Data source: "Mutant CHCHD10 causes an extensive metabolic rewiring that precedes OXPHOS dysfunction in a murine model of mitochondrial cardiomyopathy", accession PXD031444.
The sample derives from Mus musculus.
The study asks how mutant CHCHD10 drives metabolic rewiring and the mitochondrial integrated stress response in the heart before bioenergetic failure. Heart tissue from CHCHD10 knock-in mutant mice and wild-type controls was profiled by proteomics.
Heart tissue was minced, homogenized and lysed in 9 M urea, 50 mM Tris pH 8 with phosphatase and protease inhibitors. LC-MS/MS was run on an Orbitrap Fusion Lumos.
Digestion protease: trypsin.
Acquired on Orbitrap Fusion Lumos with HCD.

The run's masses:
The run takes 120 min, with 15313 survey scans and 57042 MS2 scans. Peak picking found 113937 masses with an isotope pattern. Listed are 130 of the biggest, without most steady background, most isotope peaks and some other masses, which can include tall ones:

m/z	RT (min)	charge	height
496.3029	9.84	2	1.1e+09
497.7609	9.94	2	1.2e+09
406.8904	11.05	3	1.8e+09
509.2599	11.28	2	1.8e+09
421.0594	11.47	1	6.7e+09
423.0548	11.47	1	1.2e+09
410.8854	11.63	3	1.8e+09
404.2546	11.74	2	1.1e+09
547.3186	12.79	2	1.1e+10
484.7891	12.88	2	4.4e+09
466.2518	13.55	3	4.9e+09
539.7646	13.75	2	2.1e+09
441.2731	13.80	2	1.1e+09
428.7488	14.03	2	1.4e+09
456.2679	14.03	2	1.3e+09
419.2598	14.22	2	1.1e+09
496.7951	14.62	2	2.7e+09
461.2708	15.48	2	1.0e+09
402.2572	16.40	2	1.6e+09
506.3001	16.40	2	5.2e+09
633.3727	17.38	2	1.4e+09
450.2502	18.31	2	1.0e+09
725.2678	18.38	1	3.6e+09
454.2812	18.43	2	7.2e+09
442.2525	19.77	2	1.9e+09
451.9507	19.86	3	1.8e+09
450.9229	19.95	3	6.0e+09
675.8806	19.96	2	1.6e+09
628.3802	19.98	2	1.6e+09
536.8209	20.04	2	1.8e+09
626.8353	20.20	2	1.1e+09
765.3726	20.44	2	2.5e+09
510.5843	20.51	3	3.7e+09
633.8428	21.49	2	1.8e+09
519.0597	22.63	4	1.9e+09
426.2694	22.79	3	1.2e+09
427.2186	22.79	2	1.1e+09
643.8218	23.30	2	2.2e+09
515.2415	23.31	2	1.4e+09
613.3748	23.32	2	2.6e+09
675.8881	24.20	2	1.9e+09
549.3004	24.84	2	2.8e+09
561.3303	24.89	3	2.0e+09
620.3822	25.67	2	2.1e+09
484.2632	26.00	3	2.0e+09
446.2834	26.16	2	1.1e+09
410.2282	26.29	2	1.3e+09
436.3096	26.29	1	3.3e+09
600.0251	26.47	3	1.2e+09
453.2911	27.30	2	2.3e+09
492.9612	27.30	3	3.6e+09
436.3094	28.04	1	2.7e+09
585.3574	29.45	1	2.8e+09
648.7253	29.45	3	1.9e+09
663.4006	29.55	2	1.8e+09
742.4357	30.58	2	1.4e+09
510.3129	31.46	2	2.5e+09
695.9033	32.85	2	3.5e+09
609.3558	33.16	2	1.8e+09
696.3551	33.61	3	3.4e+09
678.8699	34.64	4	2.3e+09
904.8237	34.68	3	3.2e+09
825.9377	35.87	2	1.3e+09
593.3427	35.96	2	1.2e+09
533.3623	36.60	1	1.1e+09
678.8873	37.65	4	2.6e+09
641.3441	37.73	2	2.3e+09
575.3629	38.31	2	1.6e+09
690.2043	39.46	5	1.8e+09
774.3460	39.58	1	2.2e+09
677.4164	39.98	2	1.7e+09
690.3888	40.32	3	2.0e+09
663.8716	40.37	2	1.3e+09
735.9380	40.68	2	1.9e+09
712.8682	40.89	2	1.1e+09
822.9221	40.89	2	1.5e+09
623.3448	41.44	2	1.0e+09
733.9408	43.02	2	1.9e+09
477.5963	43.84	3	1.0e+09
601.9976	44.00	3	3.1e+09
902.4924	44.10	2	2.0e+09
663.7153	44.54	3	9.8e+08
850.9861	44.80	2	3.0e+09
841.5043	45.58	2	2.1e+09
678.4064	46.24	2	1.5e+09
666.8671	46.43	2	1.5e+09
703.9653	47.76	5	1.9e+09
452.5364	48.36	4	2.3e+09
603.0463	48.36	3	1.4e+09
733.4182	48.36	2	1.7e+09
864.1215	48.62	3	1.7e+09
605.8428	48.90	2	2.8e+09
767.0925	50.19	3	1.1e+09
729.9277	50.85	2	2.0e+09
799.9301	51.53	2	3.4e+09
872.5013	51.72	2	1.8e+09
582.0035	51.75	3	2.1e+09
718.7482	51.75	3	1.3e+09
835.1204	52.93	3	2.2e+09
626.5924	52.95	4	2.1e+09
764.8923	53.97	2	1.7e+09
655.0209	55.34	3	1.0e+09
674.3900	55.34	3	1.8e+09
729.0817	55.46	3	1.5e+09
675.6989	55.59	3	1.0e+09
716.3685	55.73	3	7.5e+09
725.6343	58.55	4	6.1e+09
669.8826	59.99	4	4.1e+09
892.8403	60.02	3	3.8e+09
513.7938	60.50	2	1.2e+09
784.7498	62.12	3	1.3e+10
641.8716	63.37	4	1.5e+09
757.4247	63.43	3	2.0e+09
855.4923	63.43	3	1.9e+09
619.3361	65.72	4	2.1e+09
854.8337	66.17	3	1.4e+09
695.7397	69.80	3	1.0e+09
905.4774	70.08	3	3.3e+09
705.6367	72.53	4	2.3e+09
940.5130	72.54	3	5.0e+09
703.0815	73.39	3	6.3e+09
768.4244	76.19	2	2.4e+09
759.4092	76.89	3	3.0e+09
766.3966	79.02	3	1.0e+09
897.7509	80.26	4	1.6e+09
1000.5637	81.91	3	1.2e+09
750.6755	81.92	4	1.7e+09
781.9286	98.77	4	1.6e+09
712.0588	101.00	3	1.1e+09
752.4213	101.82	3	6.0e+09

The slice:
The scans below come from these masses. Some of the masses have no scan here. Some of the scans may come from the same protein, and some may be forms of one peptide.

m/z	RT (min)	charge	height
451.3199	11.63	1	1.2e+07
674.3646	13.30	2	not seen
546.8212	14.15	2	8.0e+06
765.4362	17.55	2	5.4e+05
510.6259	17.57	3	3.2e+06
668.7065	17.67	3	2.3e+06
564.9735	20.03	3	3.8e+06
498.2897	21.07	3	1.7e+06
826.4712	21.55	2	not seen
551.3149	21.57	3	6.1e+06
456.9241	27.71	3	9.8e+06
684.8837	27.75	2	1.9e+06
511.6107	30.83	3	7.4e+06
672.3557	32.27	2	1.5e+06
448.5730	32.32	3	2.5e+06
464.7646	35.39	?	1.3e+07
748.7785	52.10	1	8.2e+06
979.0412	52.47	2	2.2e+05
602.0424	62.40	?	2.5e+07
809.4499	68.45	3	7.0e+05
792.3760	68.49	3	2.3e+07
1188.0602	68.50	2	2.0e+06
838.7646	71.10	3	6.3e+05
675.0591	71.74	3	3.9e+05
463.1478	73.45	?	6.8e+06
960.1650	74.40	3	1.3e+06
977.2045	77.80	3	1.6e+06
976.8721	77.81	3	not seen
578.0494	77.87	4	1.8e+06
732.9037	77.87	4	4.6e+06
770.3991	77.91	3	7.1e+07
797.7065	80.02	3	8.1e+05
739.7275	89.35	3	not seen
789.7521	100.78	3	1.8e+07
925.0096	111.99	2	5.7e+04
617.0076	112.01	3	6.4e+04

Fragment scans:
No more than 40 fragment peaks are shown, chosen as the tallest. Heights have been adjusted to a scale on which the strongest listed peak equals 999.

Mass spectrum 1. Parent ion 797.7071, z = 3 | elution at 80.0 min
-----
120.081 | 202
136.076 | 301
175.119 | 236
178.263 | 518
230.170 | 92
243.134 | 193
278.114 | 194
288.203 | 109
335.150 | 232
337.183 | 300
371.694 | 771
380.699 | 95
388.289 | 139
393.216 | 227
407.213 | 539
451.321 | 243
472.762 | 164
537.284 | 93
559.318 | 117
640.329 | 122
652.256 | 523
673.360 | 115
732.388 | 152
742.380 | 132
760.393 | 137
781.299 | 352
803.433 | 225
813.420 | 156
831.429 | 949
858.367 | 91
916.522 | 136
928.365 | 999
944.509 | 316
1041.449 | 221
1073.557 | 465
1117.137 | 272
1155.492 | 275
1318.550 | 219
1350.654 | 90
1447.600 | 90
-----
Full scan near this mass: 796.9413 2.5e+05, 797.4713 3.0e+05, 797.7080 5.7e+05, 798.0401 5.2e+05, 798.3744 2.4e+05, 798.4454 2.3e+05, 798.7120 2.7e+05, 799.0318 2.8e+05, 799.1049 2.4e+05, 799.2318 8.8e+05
Fragment annotation: 175.119 y1, 335.150 y2, 652.256 y5, 781.299 y6, 928.365 y7, 1041.449 y8, 1155.492 y9, 1318.550 y10, 1447.600 y11, 559.318 b2, 673.360 b3, 337.183 b3(2+), 760.393 b4, 380.699 b4(2+), 831.429 b5, 944.509 b6, 472.762 b6(2+), 1073.557 b7, 537.284 b7(2+), 1350.654 b9, 742.380 b4-H2O, 371.694 b4-H2O(2+), 813.420 b5-H2O, 407.213 b5-H2O(2+), 803.433 a5, 916.522 a6, 243.134 int. LE, 278.114 int. YN, 120.081 F immonium, 136.076 Y immonium
Putative peptide: [TMTpro]-TH[Oxidation]NSALEYNIFEGMEC[Carbamidomethyl]R
Confidence: more likely than not

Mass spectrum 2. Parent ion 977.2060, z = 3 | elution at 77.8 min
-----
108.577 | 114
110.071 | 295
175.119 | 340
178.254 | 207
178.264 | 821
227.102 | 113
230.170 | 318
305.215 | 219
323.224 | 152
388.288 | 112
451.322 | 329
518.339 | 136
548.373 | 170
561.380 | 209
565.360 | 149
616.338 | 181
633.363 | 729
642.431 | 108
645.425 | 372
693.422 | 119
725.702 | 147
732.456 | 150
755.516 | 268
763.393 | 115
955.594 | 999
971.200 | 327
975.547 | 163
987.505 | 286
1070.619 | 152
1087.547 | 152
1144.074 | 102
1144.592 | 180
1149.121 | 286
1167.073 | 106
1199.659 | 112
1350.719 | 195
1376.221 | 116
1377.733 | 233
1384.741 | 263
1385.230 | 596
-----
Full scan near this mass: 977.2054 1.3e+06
Fragment annotation: 175.119 y1, 642.431 y5, 755.516 y6, 955.594 y8, 1070.619 y9, 1199.659 y10, 518.339 b2, 633.363 b3, 987.505 b12(2+), 1087.547 b14(2+), 1144.074 b15(2+), 1377.733 b19(2+), 616.338 b3-NH3, 971.200 precursor-NH3(3+), 305.215 tag ion
Putative peptide: [TMTpro]-GRDPTSESYK[TMTpro]EDAELLLQIR selected as M+1
Confidence: highly likely

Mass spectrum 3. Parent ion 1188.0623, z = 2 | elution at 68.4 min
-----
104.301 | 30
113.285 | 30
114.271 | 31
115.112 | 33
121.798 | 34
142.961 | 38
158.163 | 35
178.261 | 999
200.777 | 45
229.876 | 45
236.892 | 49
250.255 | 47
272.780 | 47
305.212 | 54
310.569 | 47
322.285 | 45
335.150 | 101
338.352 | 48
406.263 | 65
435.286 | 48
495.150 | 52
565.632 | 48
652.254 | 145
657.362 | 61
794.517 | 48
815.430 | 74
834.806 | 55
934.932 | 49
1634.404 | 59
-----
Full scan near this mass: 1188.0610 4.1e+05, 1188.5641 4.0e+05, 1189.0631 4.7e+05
Fragment annotation: 335.150 y2, 652.254 y5, 406.263 b1, 657.362 b3, 815.430 b5, 305.212 tag ion
Putative peptide: [TMTpro]-THNSALEYNIFEGMEC[Carbamidomethyl]R
Confidence: highly likely

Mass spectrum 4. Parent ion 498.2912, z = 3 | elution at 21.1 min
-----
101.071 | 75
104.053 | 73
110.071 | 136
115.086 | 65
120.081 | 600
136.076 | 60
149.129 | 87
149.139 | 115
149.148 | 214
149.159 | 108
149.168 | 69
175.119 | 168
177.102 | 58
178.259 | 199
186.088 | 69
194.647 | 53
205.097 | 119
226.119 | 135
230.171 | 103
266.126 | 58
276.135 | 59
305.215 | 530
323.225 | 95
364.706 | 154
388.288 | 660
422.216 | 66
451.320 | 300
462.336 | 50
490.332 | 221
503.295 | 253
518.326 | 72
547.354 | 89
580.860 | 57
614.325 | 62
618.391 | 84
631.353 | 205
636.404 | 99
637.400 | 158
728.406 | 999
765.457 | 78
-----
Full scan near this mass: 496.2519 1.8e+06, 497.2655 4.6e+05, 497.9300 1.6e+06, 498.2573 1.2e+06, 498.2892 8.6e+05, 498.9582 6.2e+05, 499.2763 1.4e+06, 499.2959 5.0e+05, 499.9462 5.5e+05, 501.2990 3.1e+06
Fragment annotation: 175.119 y1, 503.295 y5, 631.353 y6, 728.406 y7, 364.706 y7(2+), 580.860 y8(2+), 276.135 b3, 765.457 b5, 614.325 y6-NH3, 101.071 a2, 637.400 int. FGK[TMTpro], 120.081 F immonium, 305.215 tag ion
Putative peptide: GAFGK[TMTpro]PQGTVAR
Confidence: almost certain

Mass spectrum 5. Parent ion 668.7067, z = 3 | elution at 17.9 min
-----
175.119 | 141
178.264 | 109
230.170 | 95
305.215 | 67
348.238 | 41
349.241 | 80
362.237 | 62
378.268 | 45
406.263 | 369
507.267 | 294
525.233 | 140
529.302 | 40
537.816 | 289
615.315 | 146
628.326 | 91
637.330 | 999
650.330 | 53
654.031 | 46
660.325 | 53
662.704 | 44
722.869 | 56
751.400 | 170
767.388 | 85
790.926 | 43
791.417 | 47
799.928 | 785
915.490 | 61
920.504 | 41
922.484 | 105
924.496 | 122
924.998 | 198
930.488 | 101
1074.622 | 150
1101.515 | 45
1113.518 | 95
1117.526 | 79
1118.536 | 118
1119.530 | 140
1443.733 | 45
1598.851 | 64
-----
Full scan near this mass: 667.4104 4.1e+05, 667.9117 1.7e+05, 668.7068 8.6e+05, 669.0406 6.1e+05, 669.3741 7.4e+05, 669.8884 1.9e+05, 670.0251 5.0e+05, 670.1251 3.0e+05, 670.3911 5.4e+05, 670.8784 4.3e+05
Fragment annotation: 175.119 y1, 1074.622 y7, 537.816 y7(2+), 751.400 y12(2+), 1598.851 y13, 799.928 y13(2+), 406.263 b1, 930.488 b7, 915.490 b13(2+), 529.302 y7-NH3(2+), 790.926 y13-H2O(2+), 791.417 y13-NH3(2+), 378.268 a1, 662.704 precursor-H2O(3+), 525.233 int. PPGSGE, 305.215 tag ion
Putative peptide: [TMTpro]-TPPGSGEPPK[TMTpro]SGER
Confidence: highly likely

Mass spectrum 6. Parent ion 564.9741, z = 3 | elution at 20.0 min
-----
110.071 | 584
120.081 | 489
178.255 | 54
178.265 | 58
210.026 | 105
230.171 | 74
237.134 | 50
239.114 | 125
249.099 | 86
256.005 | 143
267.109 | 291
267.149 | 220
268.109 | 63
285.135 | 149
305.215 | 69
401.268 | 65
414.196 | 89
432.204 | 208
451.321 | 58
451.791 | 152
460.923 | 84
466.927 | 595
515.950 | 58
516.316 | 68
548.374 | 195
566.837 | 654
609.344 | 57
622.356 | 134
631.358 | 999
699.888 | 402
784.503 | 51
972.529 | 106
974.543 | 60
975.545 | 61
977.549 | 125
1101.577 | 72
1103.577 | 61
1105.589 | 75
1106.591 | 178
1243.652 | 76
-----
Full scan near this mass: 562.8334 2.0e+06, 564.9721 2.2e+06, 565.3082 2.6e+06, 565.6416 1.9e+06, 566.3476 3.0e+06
Fragment annotation: 451.321 y1, 548.374 y2, 401.268 y4(2+), 451.791 y5(2+), 516.316 y6(2+), 566.837 y7(2+), 631.358 y8(2+), 699.888 y9(2+), 466.927 y9(3+), 515.950 y10(3+), 432.204 b3, 784.503 y4-NH3, 622.356 y8-H2O(2+), 414.196 b3-H2O, 267.149 a2, 239.114 int. HE-CO, 249.099 int. HE-H2O, 267.109 int. HE, 285.135 int. FH, 110.071 H immonium, 120.081 F immonium, 305.215 tag ion
Putative peptide: FFHETETPRPK[TMTpro]
Confidence: almost certain

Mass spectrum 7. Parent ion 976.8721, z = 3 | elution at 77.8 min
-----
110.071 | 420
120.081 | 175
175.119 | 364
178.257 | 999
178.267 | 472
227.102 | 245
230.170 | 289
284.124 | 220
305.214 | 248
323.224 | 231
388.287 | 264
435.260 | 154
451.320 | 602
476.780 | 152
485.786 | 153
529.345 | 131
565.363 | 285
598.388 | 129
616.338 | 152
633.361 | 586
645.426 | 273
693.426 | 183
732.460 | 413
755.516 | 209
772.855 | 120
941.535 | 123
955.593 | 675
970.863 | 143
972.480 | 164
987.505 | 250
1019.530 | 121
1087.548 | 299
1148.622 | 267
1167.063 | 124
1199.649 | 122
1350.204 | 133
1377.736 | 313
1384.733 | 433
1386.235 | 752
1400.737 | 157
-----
Fragment annotation: 175.119 y1, 529.345 y4, 755.516 y6, 955.593 y8, 941.535 y13(2+), 1148.622 y17(2+), 633.361 b3, 987.505 b12(2+), 1087.548 b14(2+), 1377.736 b19(2+), 616.338 b3-NH3, 970.863 precursor-H2O(3+), 305.214 tag ion
Putative peptide: [TMTpro]-GRDPTSESYK[TMTpro]EDAELLLQIR
Confidence: highly likely

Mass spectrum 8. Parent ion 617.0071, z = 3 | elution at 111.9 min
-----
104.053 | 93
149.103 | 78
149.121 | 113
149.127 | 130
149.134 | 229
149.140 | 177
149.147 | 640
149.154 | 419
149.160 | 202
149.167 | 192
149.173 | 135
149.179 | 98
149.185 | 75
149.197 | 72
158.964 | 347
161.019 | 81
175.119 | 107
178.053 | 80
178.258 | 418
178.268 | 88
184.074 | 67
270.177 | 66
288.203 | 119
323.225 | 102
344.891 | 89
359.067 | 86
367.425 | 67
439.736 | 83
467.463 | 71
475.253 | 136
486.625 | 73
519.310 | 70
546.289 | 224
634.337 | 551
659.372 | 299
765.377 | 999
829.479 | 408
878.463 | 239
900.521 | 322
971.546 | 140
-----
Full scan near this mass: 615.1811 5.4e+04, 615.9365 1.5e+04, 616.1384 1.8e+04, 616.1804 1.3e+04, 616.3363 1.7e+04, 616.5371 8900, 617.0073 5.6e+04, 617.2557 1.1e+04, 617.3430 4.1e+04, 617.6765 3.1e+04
Fragment annotation: 175.119 y1, 288.203 y2, 546.289 y4, 659.372 y5, 829.479 y7, 900.521 y8, 971.546 y9, 519.310 b2, 634.337 b3, 765.377 b4, 878.463 b5, 104.053 M immonium
Putative peptide: [TMTpro]-VDDMLAAGLLEELR
Confidence: almost certain

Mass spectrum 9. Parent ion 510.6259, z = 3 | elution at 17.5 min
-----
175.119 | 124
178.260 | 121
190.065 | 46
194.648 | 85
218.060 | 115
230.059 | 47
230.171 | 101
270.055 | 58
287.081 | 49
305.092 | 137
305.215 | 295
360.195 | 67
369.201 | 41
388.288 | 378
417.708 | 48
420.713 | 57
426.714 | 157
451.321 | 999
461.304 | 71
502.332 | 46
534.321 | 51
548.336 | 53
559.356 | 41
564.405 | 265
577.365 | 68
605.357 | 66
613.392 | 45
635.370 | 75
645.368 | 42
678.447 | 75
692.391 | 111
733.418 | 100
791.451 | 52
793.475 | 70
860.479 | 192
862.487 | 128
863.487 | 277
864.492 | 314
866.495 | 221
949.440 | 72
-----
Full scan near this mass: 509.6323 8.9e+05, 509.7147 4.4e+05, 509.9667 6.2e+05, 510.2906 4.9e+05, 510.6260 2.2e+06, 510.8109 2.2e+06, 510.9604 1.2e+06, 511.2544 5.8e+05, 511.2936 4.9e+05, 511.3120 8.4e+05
Fragment annotation: 451.321 y1, 564.405 y2, 678.447 y3, 793.475 y4, 369.201 b3(2+), 426.714 b4(2+), 360.195 b3-H2O(2+), 417.708 b4-H2O(2+), 949.440 b5-NH3, 305.215 tag ion
Putative peptide: [TMTpro]-M[Oxidation]ERDNLK[TMTpro]
Confidence: almost certain
Looks chimeric with: [TMTpro]-ASAAQLR/2 at m/z 510.81, with 175.119 y1, 534.321 b3, 605.357 b4, 645.368 y6, 733.418 b5

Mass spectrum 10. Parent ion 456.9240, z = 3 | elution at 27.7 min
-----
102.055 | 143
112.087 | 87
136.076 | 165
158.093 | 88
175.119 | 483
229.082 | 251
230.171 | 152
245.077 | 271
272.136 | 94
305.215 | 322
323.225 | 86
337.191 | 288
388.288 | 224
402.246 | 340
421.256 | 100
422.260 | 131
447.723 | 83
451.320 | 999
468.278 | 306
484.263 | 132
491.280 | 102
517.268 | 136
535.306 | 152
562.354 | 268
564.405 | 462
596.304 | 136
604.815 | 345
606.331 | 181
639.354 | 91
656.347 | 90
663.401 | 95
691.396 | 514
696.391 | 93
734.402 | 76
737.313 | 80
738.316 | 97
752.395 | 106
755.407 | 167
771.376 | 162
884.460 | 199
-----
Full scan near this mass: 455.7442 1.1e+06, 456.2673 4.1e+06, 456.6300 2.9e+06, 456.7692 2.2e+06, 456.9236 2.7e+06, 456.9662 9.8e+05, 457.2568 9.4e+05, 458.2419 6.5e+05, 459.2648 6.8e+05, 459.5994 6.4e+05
Fragment annotation: 175.119 y1, 402.246 y3, 517.268 y4, 337.191 y5(2+), 468.278 b1, 696.391 b3, 484.263 b5(2+), 158.093 y1-NH3, 272.136 y2-NH3, 656.347 y5-NH3, 771.376 y6-NH3, 884.460 y7-NH3, 112.087 R-NH3 immonium, 136.076 Y immonium, 305.215 tag ion
Putative peptide: [TMTpro]-YLDRDLNR
Confidence: almost certain

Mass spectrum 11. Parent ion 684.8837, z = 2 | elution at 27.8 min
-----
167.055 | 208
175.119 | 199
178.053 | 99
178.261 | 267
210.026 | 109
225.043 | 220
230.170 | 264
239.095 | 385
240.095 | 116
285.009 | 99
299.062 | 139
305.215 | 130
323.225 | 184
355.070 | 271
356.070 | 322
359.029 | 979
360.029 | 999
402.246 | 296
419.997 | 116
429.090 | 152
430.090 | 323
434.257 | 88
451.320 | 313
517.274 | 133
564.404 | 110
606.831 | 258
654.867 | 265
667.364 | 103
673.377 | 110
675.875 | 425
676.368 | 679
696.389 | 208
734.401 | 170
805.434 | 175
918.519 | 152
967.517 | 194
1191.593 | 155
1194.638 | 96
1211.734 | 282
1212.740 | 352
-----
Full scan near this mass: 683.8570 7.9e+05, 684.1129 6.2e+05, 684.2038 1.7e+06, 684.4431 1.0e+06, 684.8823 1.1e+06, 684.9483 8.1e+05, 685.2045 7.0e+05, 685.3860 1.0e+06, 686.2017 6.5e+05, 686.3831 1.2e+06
Same neutral mass as scan 10, in a different charge state and at about the same time. The peaks in common include scan 10's b3, y1, y3 and y4.
Fragment annotation: 175.119 y1, 402.246 y3, 517.274 y4, 673.377 y5, 696.389 b3, 967.517 b5, 1194.638 b7, 675.875 precursor-H2O(2+), 676.368 precursor-NH3(2+), 305.215 tag ion
Putative peptide: [TMTpro]-YLDRDLNR
Confidence: highly likely

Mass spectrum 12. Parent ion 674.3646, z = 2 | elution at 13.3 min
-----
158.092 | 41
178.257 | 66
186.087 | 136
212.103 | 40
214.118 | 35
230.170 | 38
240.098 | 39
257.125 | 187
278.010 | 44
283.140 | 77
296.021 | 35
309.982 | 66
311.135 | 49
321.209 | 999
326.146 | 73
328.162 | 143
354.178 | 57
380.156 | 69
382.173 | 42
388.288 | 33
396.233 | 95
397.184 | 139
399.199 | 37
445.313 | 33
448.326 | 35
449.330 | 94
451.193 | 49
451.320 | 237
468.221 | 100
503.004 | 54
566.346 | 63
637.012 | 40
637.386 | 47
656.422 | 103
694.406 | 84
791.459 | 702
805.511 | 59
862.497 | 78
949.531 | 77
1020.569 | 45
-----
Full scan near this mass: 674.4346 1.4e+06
Fragment annotation: 451.320 y1, 566.346 y2, 637.386 y3, 694.406 y4, 791.459 y5, 862.497 y6, 949.531 y7, 1020.569 y8, 186.087 b2, 257.125 b3, 328.162 b4, 399.199 b5, 240.098 b3-NH3, 311.135 b4-NH3, 382.173 b5-NH3, 468.221 b6-H2O, 158.092 a2, 214.118 int. AAA
Putative peptide: NAAAASAPGADK[TMTpro]
Confidence: almost certain

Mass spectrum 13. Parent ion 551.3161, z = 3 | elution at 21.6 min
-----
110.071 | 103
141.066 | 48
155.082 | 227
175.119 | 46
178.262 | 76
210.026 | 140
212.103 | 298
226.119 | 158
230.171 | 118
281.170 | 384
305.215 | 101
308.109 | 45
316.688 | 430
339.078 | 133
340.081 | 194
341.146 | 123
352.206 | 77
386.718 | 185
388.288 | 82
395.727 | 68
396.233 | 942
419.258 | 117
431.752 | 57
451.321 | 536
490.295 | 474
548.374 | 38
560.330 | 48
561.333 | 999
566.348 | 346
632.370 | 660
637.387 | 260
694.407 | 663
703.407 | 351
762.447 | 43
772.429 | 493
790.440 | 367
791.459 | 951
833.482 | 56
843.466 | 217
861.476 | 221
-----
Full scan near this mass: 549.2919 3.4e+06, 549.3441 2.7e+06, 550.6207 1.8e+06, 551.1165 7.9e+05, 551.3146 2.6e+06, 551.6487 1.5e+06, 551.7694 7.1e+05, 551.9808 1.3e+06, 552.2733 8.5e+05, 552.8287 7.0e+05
Relative to scan 12, the neutral mass is about 304.21 Da heavier. Shared peaks include scan 12's y1, y2, y3, y4 and y5. Moved by the same mass: that scan's b2 to 490.295, b3 to 561.333, b4 to 632.370, b5 to 703.407.
Fragment annotation: 451.321 y1, 566.348 y2, 637.387 y3, 694.407 y4, 791.459 y5, 396.233 y5(2+), 431.752 y6(2+), 419.258 b1, 490.295 b2, 561.333 b3, 632.370 b4, 703.407 b5, 790.440 b6, 861.476 b7, 772.429 b6-H2O, 843.466 b7-H2O, 762.447 a6, 833.482 a7, 155.082 int. PG, 226.119 int. APG, 341.146 int. PGAD, 305.215 tag ion
Putative peptide: [TMTpro]-NAAAASAPGADK[TMTpro]
Confidence: almost certain

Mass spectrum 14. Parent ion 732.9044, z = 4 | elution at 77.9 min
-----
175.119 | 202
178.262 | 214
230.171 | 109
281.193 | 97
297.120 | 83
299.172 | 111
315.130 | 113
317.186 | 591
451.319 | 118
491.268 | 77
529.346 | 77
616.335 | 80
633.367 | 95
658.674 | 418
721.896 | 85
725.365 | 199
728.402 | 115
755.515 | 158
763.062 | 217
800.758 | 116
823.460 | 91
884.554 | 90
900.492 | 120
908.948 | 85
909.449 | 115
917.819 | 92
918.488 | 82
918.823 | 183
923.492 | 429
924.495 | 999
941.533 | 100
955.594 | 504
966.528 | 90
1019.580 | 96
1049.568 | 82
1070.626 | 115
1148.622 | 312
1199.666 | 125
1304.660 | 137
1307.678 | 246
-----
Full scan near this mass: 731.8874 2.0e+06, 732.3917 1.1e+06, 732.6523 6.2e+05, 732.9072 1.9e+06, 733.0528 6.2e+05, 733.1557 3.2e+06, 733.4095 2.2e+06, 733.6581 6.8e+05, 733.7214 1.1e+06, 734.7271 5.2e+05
The same neutral mass as scan 7, in a different charge state and at about the same time. The peaks in common include that scan's b3, y1, y4, y6, y8, y13(2+) and y17(2+).
Fragment annotation: 175.119 y1, 529.346 y4, 755.515 y6, 884.554 y7, 955.594 y8, 1070.626 y9, 1199.666 y10, 941.533 y13(2+), 1049.568 y15(2+), 1148.622 y17(2+), 633.367 b3, 317.186 b3(2+), 918.488 b6, 658.674 b12(3+), 725.365 b14(3+), 763.062 b15(3+), 800.758 b16(3+), 918.823 b19(3+), 616.335 b3-NH3, 900.492 b6-H2O, 728.402 precursor-H2O(4+)
Putative peptide: [TMTpro]-GRDPTSESYK[TMTpro]EDAELLLQIR
Confidence: almost certain

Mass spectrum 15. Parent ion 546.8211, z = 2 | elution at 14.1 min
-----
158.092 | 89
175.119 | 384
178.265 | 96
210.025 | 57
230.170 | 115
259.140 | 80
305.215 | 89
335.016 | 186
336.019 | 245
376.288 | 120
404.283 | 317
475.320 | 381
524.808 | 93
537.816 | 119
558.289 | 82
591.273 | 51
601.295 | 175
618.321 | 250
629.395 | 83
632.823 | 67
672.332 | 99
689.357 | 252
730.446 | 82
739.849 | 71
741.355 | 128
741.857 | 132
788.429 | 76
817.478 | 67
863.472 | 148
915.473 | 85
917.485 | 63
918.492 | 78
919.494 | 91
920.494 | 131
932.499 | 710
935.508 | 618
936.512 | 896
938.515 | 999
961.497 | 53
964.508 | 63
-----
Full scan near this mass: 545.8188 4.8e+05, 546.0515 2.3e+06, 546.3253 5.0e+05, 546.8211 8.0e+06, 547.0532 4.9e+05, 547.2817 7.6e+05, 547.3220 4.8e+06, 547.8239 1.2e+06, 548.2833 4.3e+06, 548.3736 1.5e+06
Fragment annotation: 175.119 y1, 618.321 y6, 689.357 y7, 404.283 b1, 475.320 b2, 629.395 b4, 730.446 b5, 817.478 b6, 158.092 y1-NH3, 259.140 y2-NH3, 601.295 y6-NH3, 672.332 y7-NH3, 376.288 a1, 537.816 precursor-H2O(2+), 305.215 tag ion
Putative peptide: [TMTpro]-VAPGTSTR
Confidence: almost certain

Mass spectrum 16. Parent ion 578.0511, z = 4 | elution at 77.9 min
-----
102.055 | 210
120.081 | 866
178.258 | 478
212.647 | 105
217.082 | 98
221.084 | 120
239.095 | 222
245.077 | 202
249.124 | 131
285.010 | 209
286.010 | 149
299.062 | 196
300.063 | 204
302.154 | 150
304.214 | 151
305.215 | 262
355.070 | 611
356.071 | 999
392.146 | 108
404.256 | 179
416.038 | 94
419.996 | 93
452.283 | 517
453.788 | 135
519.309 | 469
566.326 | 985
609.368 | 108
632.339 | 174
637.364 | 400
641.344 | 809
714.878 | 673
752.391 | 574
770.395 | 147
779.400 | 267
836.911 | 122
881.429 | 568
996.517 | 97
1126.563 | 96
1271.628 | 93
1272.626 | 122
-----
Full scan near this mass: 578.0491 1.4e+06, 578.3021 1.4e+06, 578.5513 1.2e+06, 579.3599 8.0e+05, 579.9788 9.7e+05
Fragment annotation: 304.214 y2(2+), 404.256 y4(2+), 453.788 y5(2+), 519.309 y6(2+), 641.344 y8(2+), 714.878 y9(2+), 779.400 y10(2+), 836.911 y11(2+), 452.283 b1, 566.326 b2, 637.364 b3, 752.391 b4, 881.429 b5, 632.339 y8-H2O(2+), 770.395 y10-H2O(2+), 609.368 a3, 217.082 int. DE-CO, 245.077 int. DE, 302.154 int. MVA, 392.146 int. DEF, 102.055 E immonium, 120.081 F immonium, 305.215 tag ion
Putative peptide: [TMTpro]-FNADEFEDMVAEK[TMTpro]R
Confidence: almost certain

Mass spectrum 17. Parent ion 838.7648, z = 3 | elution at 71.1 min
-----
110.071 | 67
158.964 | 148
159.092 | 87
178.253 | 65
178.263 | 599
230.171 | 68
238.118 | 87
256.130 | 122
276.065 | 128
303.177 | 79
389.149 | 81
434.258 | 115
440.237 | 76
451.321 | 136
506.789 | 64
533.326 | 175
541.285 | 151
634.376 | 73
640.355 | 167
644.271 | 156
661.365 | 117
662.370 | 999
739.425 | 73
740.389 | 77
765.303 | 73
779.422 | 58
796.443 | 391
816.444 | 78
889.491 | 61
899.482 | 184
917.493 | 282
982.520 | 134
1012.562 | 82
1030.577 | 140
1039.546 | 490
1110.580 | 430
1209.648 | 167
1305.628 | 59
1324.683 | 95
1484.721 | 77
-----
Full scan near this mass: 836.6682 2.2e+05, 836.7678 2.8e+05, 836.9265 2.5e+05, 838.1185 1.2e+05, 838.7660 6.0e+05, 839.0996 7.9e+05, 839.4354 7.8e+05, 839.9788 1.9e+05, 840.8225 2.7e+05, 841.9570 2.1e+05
Fragment annotation: 303.177 y3, 440.237 y4, 541.285 y5, 640.355 y6, 739.425 y7, 796.443 y8, 982.520 y9, 1039.546 y10, 1110.580 y11, 1209.648 y12, 1324.683 y13, 1484.721 y14, 434.258 b1, 533.326 b2, 662.370 b3, 816.444 b5, 917.493 b6, 1030.577 b7, 1305.628 b9, 779.422 y8-NH3, 899.482 b6-H2O, 1012.562 b7-H2O, 634.376 a3, 889.491 a6, 238.118 int. PGT-H2O, 256.130 int. PGT, 276.065 int. C[Carbamidomethyl]D, 389.149 int. LC[Carbamidomethyl]D, 644.271 int. PGTLC[Carbamidomethyl]D, 110.071 H immonium, 159.092 W immonium
Putative peptide: [TMTpro]-EVEPGTLC[Carbamidomethyl]DVAGWGVVTHAGR
Confidence: almost certain

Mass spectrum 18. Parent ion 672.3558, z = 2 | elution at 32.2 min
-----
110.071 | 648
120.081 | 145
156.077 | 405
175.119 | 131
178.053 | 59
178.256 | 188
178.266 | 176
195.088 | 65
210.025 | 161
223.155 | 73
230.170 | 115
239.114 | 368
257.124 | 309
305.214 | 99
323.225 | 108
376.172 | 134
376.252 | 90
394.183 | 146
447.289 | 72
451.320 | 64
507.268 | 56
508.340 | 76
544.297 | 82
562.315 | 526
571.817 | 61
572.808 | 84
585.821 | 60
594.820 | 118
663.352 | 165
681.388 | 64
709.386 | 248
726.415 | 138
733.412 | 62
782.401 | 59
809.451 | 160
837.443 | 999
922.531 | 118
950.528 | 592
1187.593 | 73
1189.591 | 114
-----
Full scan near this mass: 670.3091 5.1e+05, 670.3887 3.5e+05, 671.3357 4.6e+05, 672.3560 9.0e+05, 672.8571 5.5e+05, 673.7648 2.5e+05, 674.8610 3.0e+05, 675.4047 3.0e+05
Fragment annotation: 156.077 y1, 257.124 y2, 394.183 y3, 507.268 y4, 782.401 y6, 376.252 b1, 447.289 b2, 562.315 b3, 709.386 b4, 837.443 b5, 950.528 b6, 544.297 b7(2+), 594.820 b8(2+), 239.114 y2-H2O, 376.172 y3-H2O, 585.821 b8-H2O(2+), 681.388 a4, 809.451 a5, 922.531 a6, 663.352 precursor-H2O(2+), 110.071 H immonium, 120.081 F immonium, 305.214 tag ion
Putative peptide: [TMTpro]-AADFQLHTH
Confidence: almost certain

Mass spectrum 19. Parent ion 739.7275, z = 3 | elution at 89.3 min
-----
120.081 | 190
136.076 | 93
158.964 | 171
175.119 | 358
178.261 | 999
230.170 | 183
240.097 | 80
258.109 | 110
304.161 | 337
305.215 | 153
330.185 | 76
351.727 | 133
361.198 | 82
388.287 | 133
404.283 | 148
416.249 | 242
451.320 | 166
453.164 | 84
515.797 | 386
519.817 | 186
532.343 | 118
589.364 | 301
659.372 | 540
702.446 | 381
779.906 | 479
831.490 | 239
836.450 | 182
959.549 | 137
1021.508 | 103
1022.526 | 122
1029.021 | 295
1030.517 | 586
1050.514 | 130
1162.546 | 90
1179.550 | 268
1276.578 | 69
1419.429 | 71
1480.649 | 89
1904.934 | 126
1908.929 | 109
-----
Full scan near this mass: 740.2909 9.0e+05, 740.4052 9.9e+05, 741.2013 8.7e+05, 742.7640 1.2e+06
Fragment annotation: 175.119 y1, 304.161 y2, 659.372 y5, 330.185 y5(2+), 1050.514 y8, 1179.550 y9, 1480.649 y11, 519.817 b3(2+), 779.906 b7(2+), 836.450 b8(2+), 1162.546 y9-NH3, 1276.578 y10-H2O, 120.081 F immonium, 305.215 tag ion
Putative peptide: [TMTpro]-K[TMTpro]WDEFEDLLEER
Confidence: almost certain

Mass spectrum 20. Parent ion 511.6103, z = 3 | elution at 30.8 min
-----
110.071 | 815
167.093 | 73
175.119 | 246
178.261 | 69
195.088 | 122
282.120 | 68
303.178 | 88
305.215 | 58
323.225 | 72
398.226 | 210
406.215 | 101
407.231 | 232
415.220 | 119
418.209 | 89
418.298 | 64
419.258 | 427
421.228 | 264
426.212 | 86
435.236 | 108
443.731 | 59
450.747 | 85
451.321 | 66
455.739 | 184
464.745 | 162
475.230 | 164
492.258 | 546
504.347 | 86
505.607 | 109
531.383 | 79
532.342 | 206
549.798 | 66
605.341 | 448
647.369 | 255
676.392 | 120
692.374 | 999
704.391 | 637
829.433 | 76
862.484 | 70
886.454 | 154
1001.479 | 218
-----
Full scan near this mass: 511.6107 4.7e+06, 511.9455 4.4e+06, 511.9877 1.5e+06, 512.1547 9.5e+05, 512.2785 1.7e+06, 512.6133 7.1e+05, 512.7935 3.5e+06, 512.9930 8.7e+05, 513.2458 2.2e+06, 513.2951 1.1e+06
Fragment annotation: 175.119 y1, 435.236 y3, 492.258 y4, 605.341 y5, 303.178 y5(2+), 692.374 y6, 829.433 y7, 415.220 y7(2+), 886.454 y8, 443.731 y8(2+), 1001.479 y9, 419.258 b1, 532.342 b2, 647.369 b3, 704.391 b4, 421.228 b5(2+), 464.745 b6(2+), 549.798 b8(2+), 418.209 y3-NH3, 475.230 y4-NH3, 406.215 y7-H2O(2+), 455.739 b6-H2O(2+), 504.347 a2, 676.392 a4, 505.607 precursor-H2O(3+), 167.093 int. GH-CO, 195.088 int. GH, 282.120 int. GHS, 110.071 H immonium, 305.215 tag ion
Putative peptide: [TMTpro]-NLN[Deamidated]GHSIGPYR
Confidence: almost certain

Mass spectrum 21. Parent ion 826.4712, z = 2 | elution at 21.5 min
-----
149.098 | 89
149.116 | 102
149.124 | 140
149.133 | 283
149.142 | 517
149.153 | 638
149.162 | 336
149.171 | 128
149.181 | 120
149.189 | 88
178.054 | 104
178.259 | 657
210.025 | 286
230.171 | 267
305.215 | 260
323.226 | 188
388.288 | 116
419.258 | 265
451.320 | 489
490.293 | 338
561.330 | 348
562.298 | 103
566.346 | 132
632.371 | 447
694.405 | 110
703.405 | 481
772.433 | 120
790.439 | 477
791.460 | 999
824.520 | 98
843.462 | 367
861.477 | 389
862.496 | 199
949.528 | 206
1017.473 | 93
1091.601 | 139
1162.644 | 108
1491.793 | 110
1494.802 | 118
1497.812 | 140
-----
Same neutral mass as scan 13, at another charge and at about the same time. Shared peaks include scan 13's b4, b5, b6, b7, y1, y2, y4 and y5.
Fragment annotation: 451.320 y1, 566.346 y2, 694.405 y4, 791.460 y5, 862.496 y6, 949.528 y7, 1091.601 y9, 1162.644 y10, 419.258 b1, 490.293 b2, 561.330 b3, 632.371 b4, 703.405 b5, 790.439 b6, 861.477 b7, 772.433 b6-H2O, 843.462 b7-H2O, 305.215 tag ion
Putative peptide: [TMTpro]-NAAAASAPGADK[TMTpro]
Confidence: almost certain

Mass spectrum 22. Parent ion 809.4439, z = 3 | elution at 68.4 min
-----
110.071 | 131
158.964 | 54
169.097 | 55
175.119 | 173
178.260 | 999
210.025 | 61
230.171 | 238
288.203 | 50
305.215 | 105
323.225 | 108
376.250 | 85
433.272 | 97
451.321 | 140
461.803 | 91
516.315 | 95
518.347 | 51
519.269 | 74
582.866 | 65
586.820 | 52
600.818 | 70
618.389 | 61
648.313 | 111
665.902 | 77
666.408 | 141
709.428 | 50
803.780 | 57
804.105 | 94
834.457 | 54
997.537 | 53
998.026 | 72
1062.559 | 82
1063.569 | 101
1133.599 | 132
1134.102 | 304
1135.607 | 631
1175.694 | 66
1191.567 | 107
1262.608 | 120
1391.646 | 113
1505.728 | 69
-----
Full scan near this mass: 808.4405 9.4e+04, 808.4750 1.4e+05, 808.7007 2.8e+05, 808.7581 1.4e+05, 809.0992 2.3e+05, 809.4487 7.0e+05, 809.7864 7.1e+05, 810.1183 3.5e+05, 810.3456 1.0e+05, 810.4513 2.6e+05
Fragment annotation: 175.119 y1, 288.203 y2, 519.269 y4, 648.313 y5, 1191.567 y10, 1262.608 y11, 1391.646 y12, 997.537 y15(2+), 433.272 b1, 461.803 b3(2+), 518.347 b4(2+), 582.866 b5(2+), 618.389 b6(2+), 305.215 tag ion
Putative peptide: [TMTpro]-QGK[TMTpro]LEAAETLEEC[Carbamidomethyl]ALR
Confidence: almost certain

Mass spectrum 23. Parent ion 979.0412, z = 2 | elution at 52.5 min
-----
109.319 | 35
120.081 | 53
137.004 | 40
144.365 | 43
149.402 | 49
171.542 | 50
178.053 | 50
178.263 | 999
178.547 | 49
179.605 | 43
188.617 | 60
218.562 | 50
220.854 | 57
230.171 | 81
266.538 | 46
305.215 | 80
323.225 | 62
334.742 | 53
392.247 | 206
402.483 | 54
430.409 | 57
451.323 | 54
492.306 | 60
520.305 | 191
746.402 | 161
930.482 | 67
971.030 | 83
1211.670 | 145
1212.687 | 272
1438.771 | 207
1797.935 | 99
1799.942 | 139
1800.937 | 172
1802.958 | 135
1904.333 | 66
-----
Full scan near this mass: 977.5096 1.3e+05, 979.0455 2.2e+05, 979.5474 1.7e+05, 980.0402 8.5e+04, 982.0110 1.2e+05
Fragment annotation: 1211.670 y11, 392.247 b1, 520.305 b2, 746.402 b4, 930.482 b6, 492.306 a2, 305.215 tag ion
Putative peptide: [TMTpro]-SQPEPSPVLSQLSQR
Confidence: more likely than not

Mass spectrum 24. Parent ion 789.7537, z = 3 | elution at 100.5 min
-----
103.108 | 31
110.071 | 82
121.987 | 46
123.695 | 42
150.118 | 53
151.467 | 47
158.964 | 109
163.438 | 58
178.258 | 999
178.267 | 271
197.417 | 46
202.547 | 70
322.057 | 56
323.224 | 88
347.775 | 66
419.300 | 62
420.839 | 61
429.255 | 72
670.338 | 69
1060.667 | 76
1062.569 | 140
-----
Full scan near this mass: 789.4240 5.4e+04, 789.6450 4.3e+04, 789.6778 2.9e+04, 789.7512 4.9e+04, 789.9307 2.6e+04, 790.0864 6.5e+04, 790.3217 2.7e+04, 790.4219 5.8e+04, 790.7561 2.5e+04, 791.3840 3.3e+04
Fragment annotation: none
Putative peptide: unassigned

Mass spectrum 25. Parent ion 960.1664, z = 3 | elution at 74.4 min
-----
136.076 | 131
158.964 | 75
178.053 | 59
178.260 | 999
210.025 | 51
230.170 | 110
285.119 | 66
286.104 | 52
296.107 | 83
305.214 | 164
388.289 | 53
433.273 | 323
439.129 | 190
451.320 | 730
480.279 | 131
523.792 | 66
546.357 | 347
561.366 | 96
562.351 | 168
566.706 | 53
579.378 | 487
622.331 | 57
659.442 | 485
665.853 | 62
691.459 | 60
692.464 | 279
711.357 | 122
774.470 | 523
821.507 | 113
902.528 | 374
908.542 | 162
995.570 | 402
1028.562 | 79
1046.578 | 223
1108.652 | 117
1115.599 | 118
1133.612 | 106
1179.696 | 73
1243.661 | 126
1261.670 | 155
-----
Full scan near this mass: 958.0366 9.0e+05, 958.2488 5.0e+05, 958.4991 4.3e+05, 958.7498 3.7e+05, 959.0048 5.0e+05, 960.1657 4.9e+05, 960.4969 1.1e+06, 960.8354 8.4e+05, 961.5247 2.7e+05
Fragment annotation: 451.320 y1, 579.378 y2, 692.464 y3, 821.507 y4, 908.542 y5, 995.570 y6, 1108.652 y7, 1179.696 y8, 433.273 b1, 546.357 b2, 659.442 b3, 774.470 b4, 902.528 b5, 1046.578 b7, 1133.612 b8, 1261.670 b9, 561.366 y2-H2O, 562.351 y2-NH3, 1028.562 b7-H2O, 1115.599 b8-H2O, 1243.661 b9-H2O, 439.129 int. C[Carbamidomethyl]YD, 136.076 Y immonium, 305.214 tag ion
Putative peptide: [TMTpro]-QLLDQGSSQC[Carbamidomethyl]YDALSSELQK[TMTpro]
Confidence: almost certain

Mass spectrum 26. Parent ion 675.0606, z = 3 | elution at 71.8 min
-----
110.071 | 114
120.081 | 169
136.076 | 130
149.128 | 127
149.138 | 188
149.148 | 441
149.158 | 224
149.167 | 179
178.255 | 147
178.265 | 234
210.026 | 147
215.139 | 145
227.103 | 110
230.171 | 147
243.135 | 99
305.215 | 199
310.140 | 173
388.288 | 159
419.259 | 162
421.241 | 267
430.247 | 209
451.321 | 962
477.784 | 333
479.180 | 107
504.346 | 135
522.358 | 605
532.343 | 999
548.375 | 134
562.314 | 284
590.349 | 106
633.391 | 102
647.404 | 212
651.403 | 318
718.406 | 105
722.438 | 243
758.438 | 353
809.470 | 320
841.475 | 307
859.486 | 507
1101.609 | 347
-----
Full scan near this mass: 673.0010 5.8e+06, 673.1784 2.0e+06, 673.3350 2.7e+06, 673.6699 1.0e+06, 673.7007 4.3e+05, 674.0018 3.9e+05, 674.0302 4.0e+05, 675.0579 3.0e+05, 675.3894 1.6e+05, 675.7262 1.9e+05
Fragment annotation: 451.321 y1, 522.358 y2, 651.403 y3, 722.438 y4, 809.470 y5, 419.259 b1, 532.343 b2, 758.438 b4, 859.486 b5, 1101.609 b7, 633.391 y3-H2O, 841.475 b5-H2O, 504.346 a2, 215.139 int. TL, 227.103 int. PE, 243.135 int. LE, 305.215 tag ion
Putative peptide: [TMTpro]-NIPETLELSAEAK[TMTpro]
Confidence: almost certain

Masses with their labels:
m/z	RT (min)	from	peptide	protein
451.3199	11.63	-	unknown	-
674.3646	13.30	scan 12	NAAAASAPGADK[TMTpro]	Mrpl53
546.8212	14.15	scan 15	[TMTpro]-VAPGTSTR	Mrpl53
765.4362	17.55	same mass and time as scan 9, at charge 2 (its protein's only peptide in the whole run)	[TMTpro]-M[Oxidation]ERDNLK[TMTpro]	Rilpl2 (rests on one peptide)
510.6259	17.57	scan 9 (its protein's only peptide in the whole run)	[TMTpro]-M[Oxidation]ERDNLK[TMTpro]	Rilpl2 (rests on one peptide)
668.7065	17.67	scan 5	[TMTpro]-TPPGSGEPPK[TMTpro]SGER	Mapt
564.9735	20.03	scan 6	FFHETETPRPK[TMTpro]	Ndufa6
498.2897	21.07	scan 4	GAFGK[TMTpro]PQGTVAR	Rpl10 (or a close relative)
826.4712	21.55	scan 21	[TMTpro]-NAAAASAPGADK[TMTpro]	Mrpl53
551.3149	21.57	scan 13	[TMTpro]-NAAAASAPGADK[TMTpro]	Mrpl53
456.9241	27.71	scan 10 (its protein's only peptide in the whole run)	[TMTpro]-YLDRDLNR	Acy3 (rests on one peptide)
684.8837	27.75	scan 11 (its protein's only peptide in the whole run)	[TMTpro]-YLDRDLNR	Acy3 (rests on one peptide)
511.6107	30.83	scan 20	[TMTpro]-NLN[Deamidated]GHSIGPYR	Metap2
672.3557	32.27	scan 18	[TMTpro]-AADFQLHTH	Vdac3
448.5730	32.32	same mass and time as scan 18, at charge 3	[TMTpro]-AADFQLHTH	Vdac3
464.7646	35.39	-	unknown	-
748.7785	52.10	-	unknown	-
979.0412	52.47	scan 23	[TMTpro]-SQPEPSPVLSQLSQR (uncertain)	Ubap2, if the peptide is right
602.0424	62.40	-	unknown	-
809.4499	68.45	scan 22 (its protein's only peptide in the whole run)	[TMTpro]-QGK[TMTpro]LEAAETLEEC[Carbamidomethyl]ALR	Klc4 (rests on one peptide)
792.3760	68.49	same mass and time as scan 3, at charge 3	[TMTpro]-THNSALEYNIFEGMEC[Carbamidomethyl]R	Dpysl2
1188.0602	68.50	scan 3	[TMTpro]-THNSALEYNIFEGMEC[Carbamidomethyl]R	Dpysl2
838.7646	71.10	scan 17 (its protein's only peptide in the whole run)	[TMTpro]-EVEPGTLC[Carbamidomethyl]DVAGWGVVTHAGR	Cfd (rests on one peptide)
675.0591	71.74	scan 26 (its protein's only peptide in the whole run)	[TMTpro]-NIPETLELSAEAK[TMTpro]	Rbm33 (rests on one peptide)
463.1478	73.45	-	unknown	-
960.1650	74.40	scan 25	[TMTpro]-QLLDQGSSQC[Carbamidomethyl]YDALSSELQK[TMTpro]	Gnpat
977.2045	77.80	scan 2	[TMTpro]-GRDPTSESYK[TMTpro]EDAELLLQIR selected as M+1	Sae1
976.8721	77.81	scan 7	[TMTpro]-GRDPTSESYK[TMTpro]EDAELLLQIR	Sae1
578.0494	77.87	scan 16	[TMTpro]-FNADEFEDMVAEK[TMTpro]R	Rpl10
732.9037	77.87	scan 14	[TMTpro]-GRDPTSESYK[TMTpro]EDAELLLQIR	Sae1
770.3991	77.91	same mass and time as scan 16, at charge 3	[TMTpro]-FNADEFEDMVAEK[TMTpro]R	Rpl10
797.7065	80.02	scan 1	[TMTpro]-TH[Oxidation]NSALEYNIFEGMEC[Carbamidomethyl]R (uncertain)	Dpysl2, if the peptide is right
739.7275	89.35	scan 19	[TMTpro]-K[TMTpro]WDEFEDLLEER	Gnpat
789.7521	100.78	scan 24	unknown	-
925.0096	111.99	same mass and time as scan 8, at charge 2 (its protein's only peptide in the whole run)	[TMTpro]-VDDMLAAGLLEELR	Trit1 (rests on one peptide)
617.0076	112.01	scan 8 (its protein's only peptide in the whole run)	[TMTpro]-VDDMLAAGLLEELR	Trit1 (rests on one peptide)

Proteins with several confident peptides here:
- Scans 4 and 16: 2 peptides of Large ribosomal subunit protein uL16 (Rpl10, Q6ZWV3). These scans cover residues 117-128 and 176-189 of its 214 residues. 1 of the peptides could also come from a close relative.
- Scans 12, 13, 15 and 21: 2 peptides of Large ribosomal subunit protein mL53 (Mrpl53, Q9D1H8). These scans cover residues 98-117 of its 118 residues.
- Scans 19 and 25: 2 peptides of Dihydroxyacetone phosphate acyltransferase (Gnpat, P98192). These scans cover residues 30-41 and 608-627 of its 678 residues.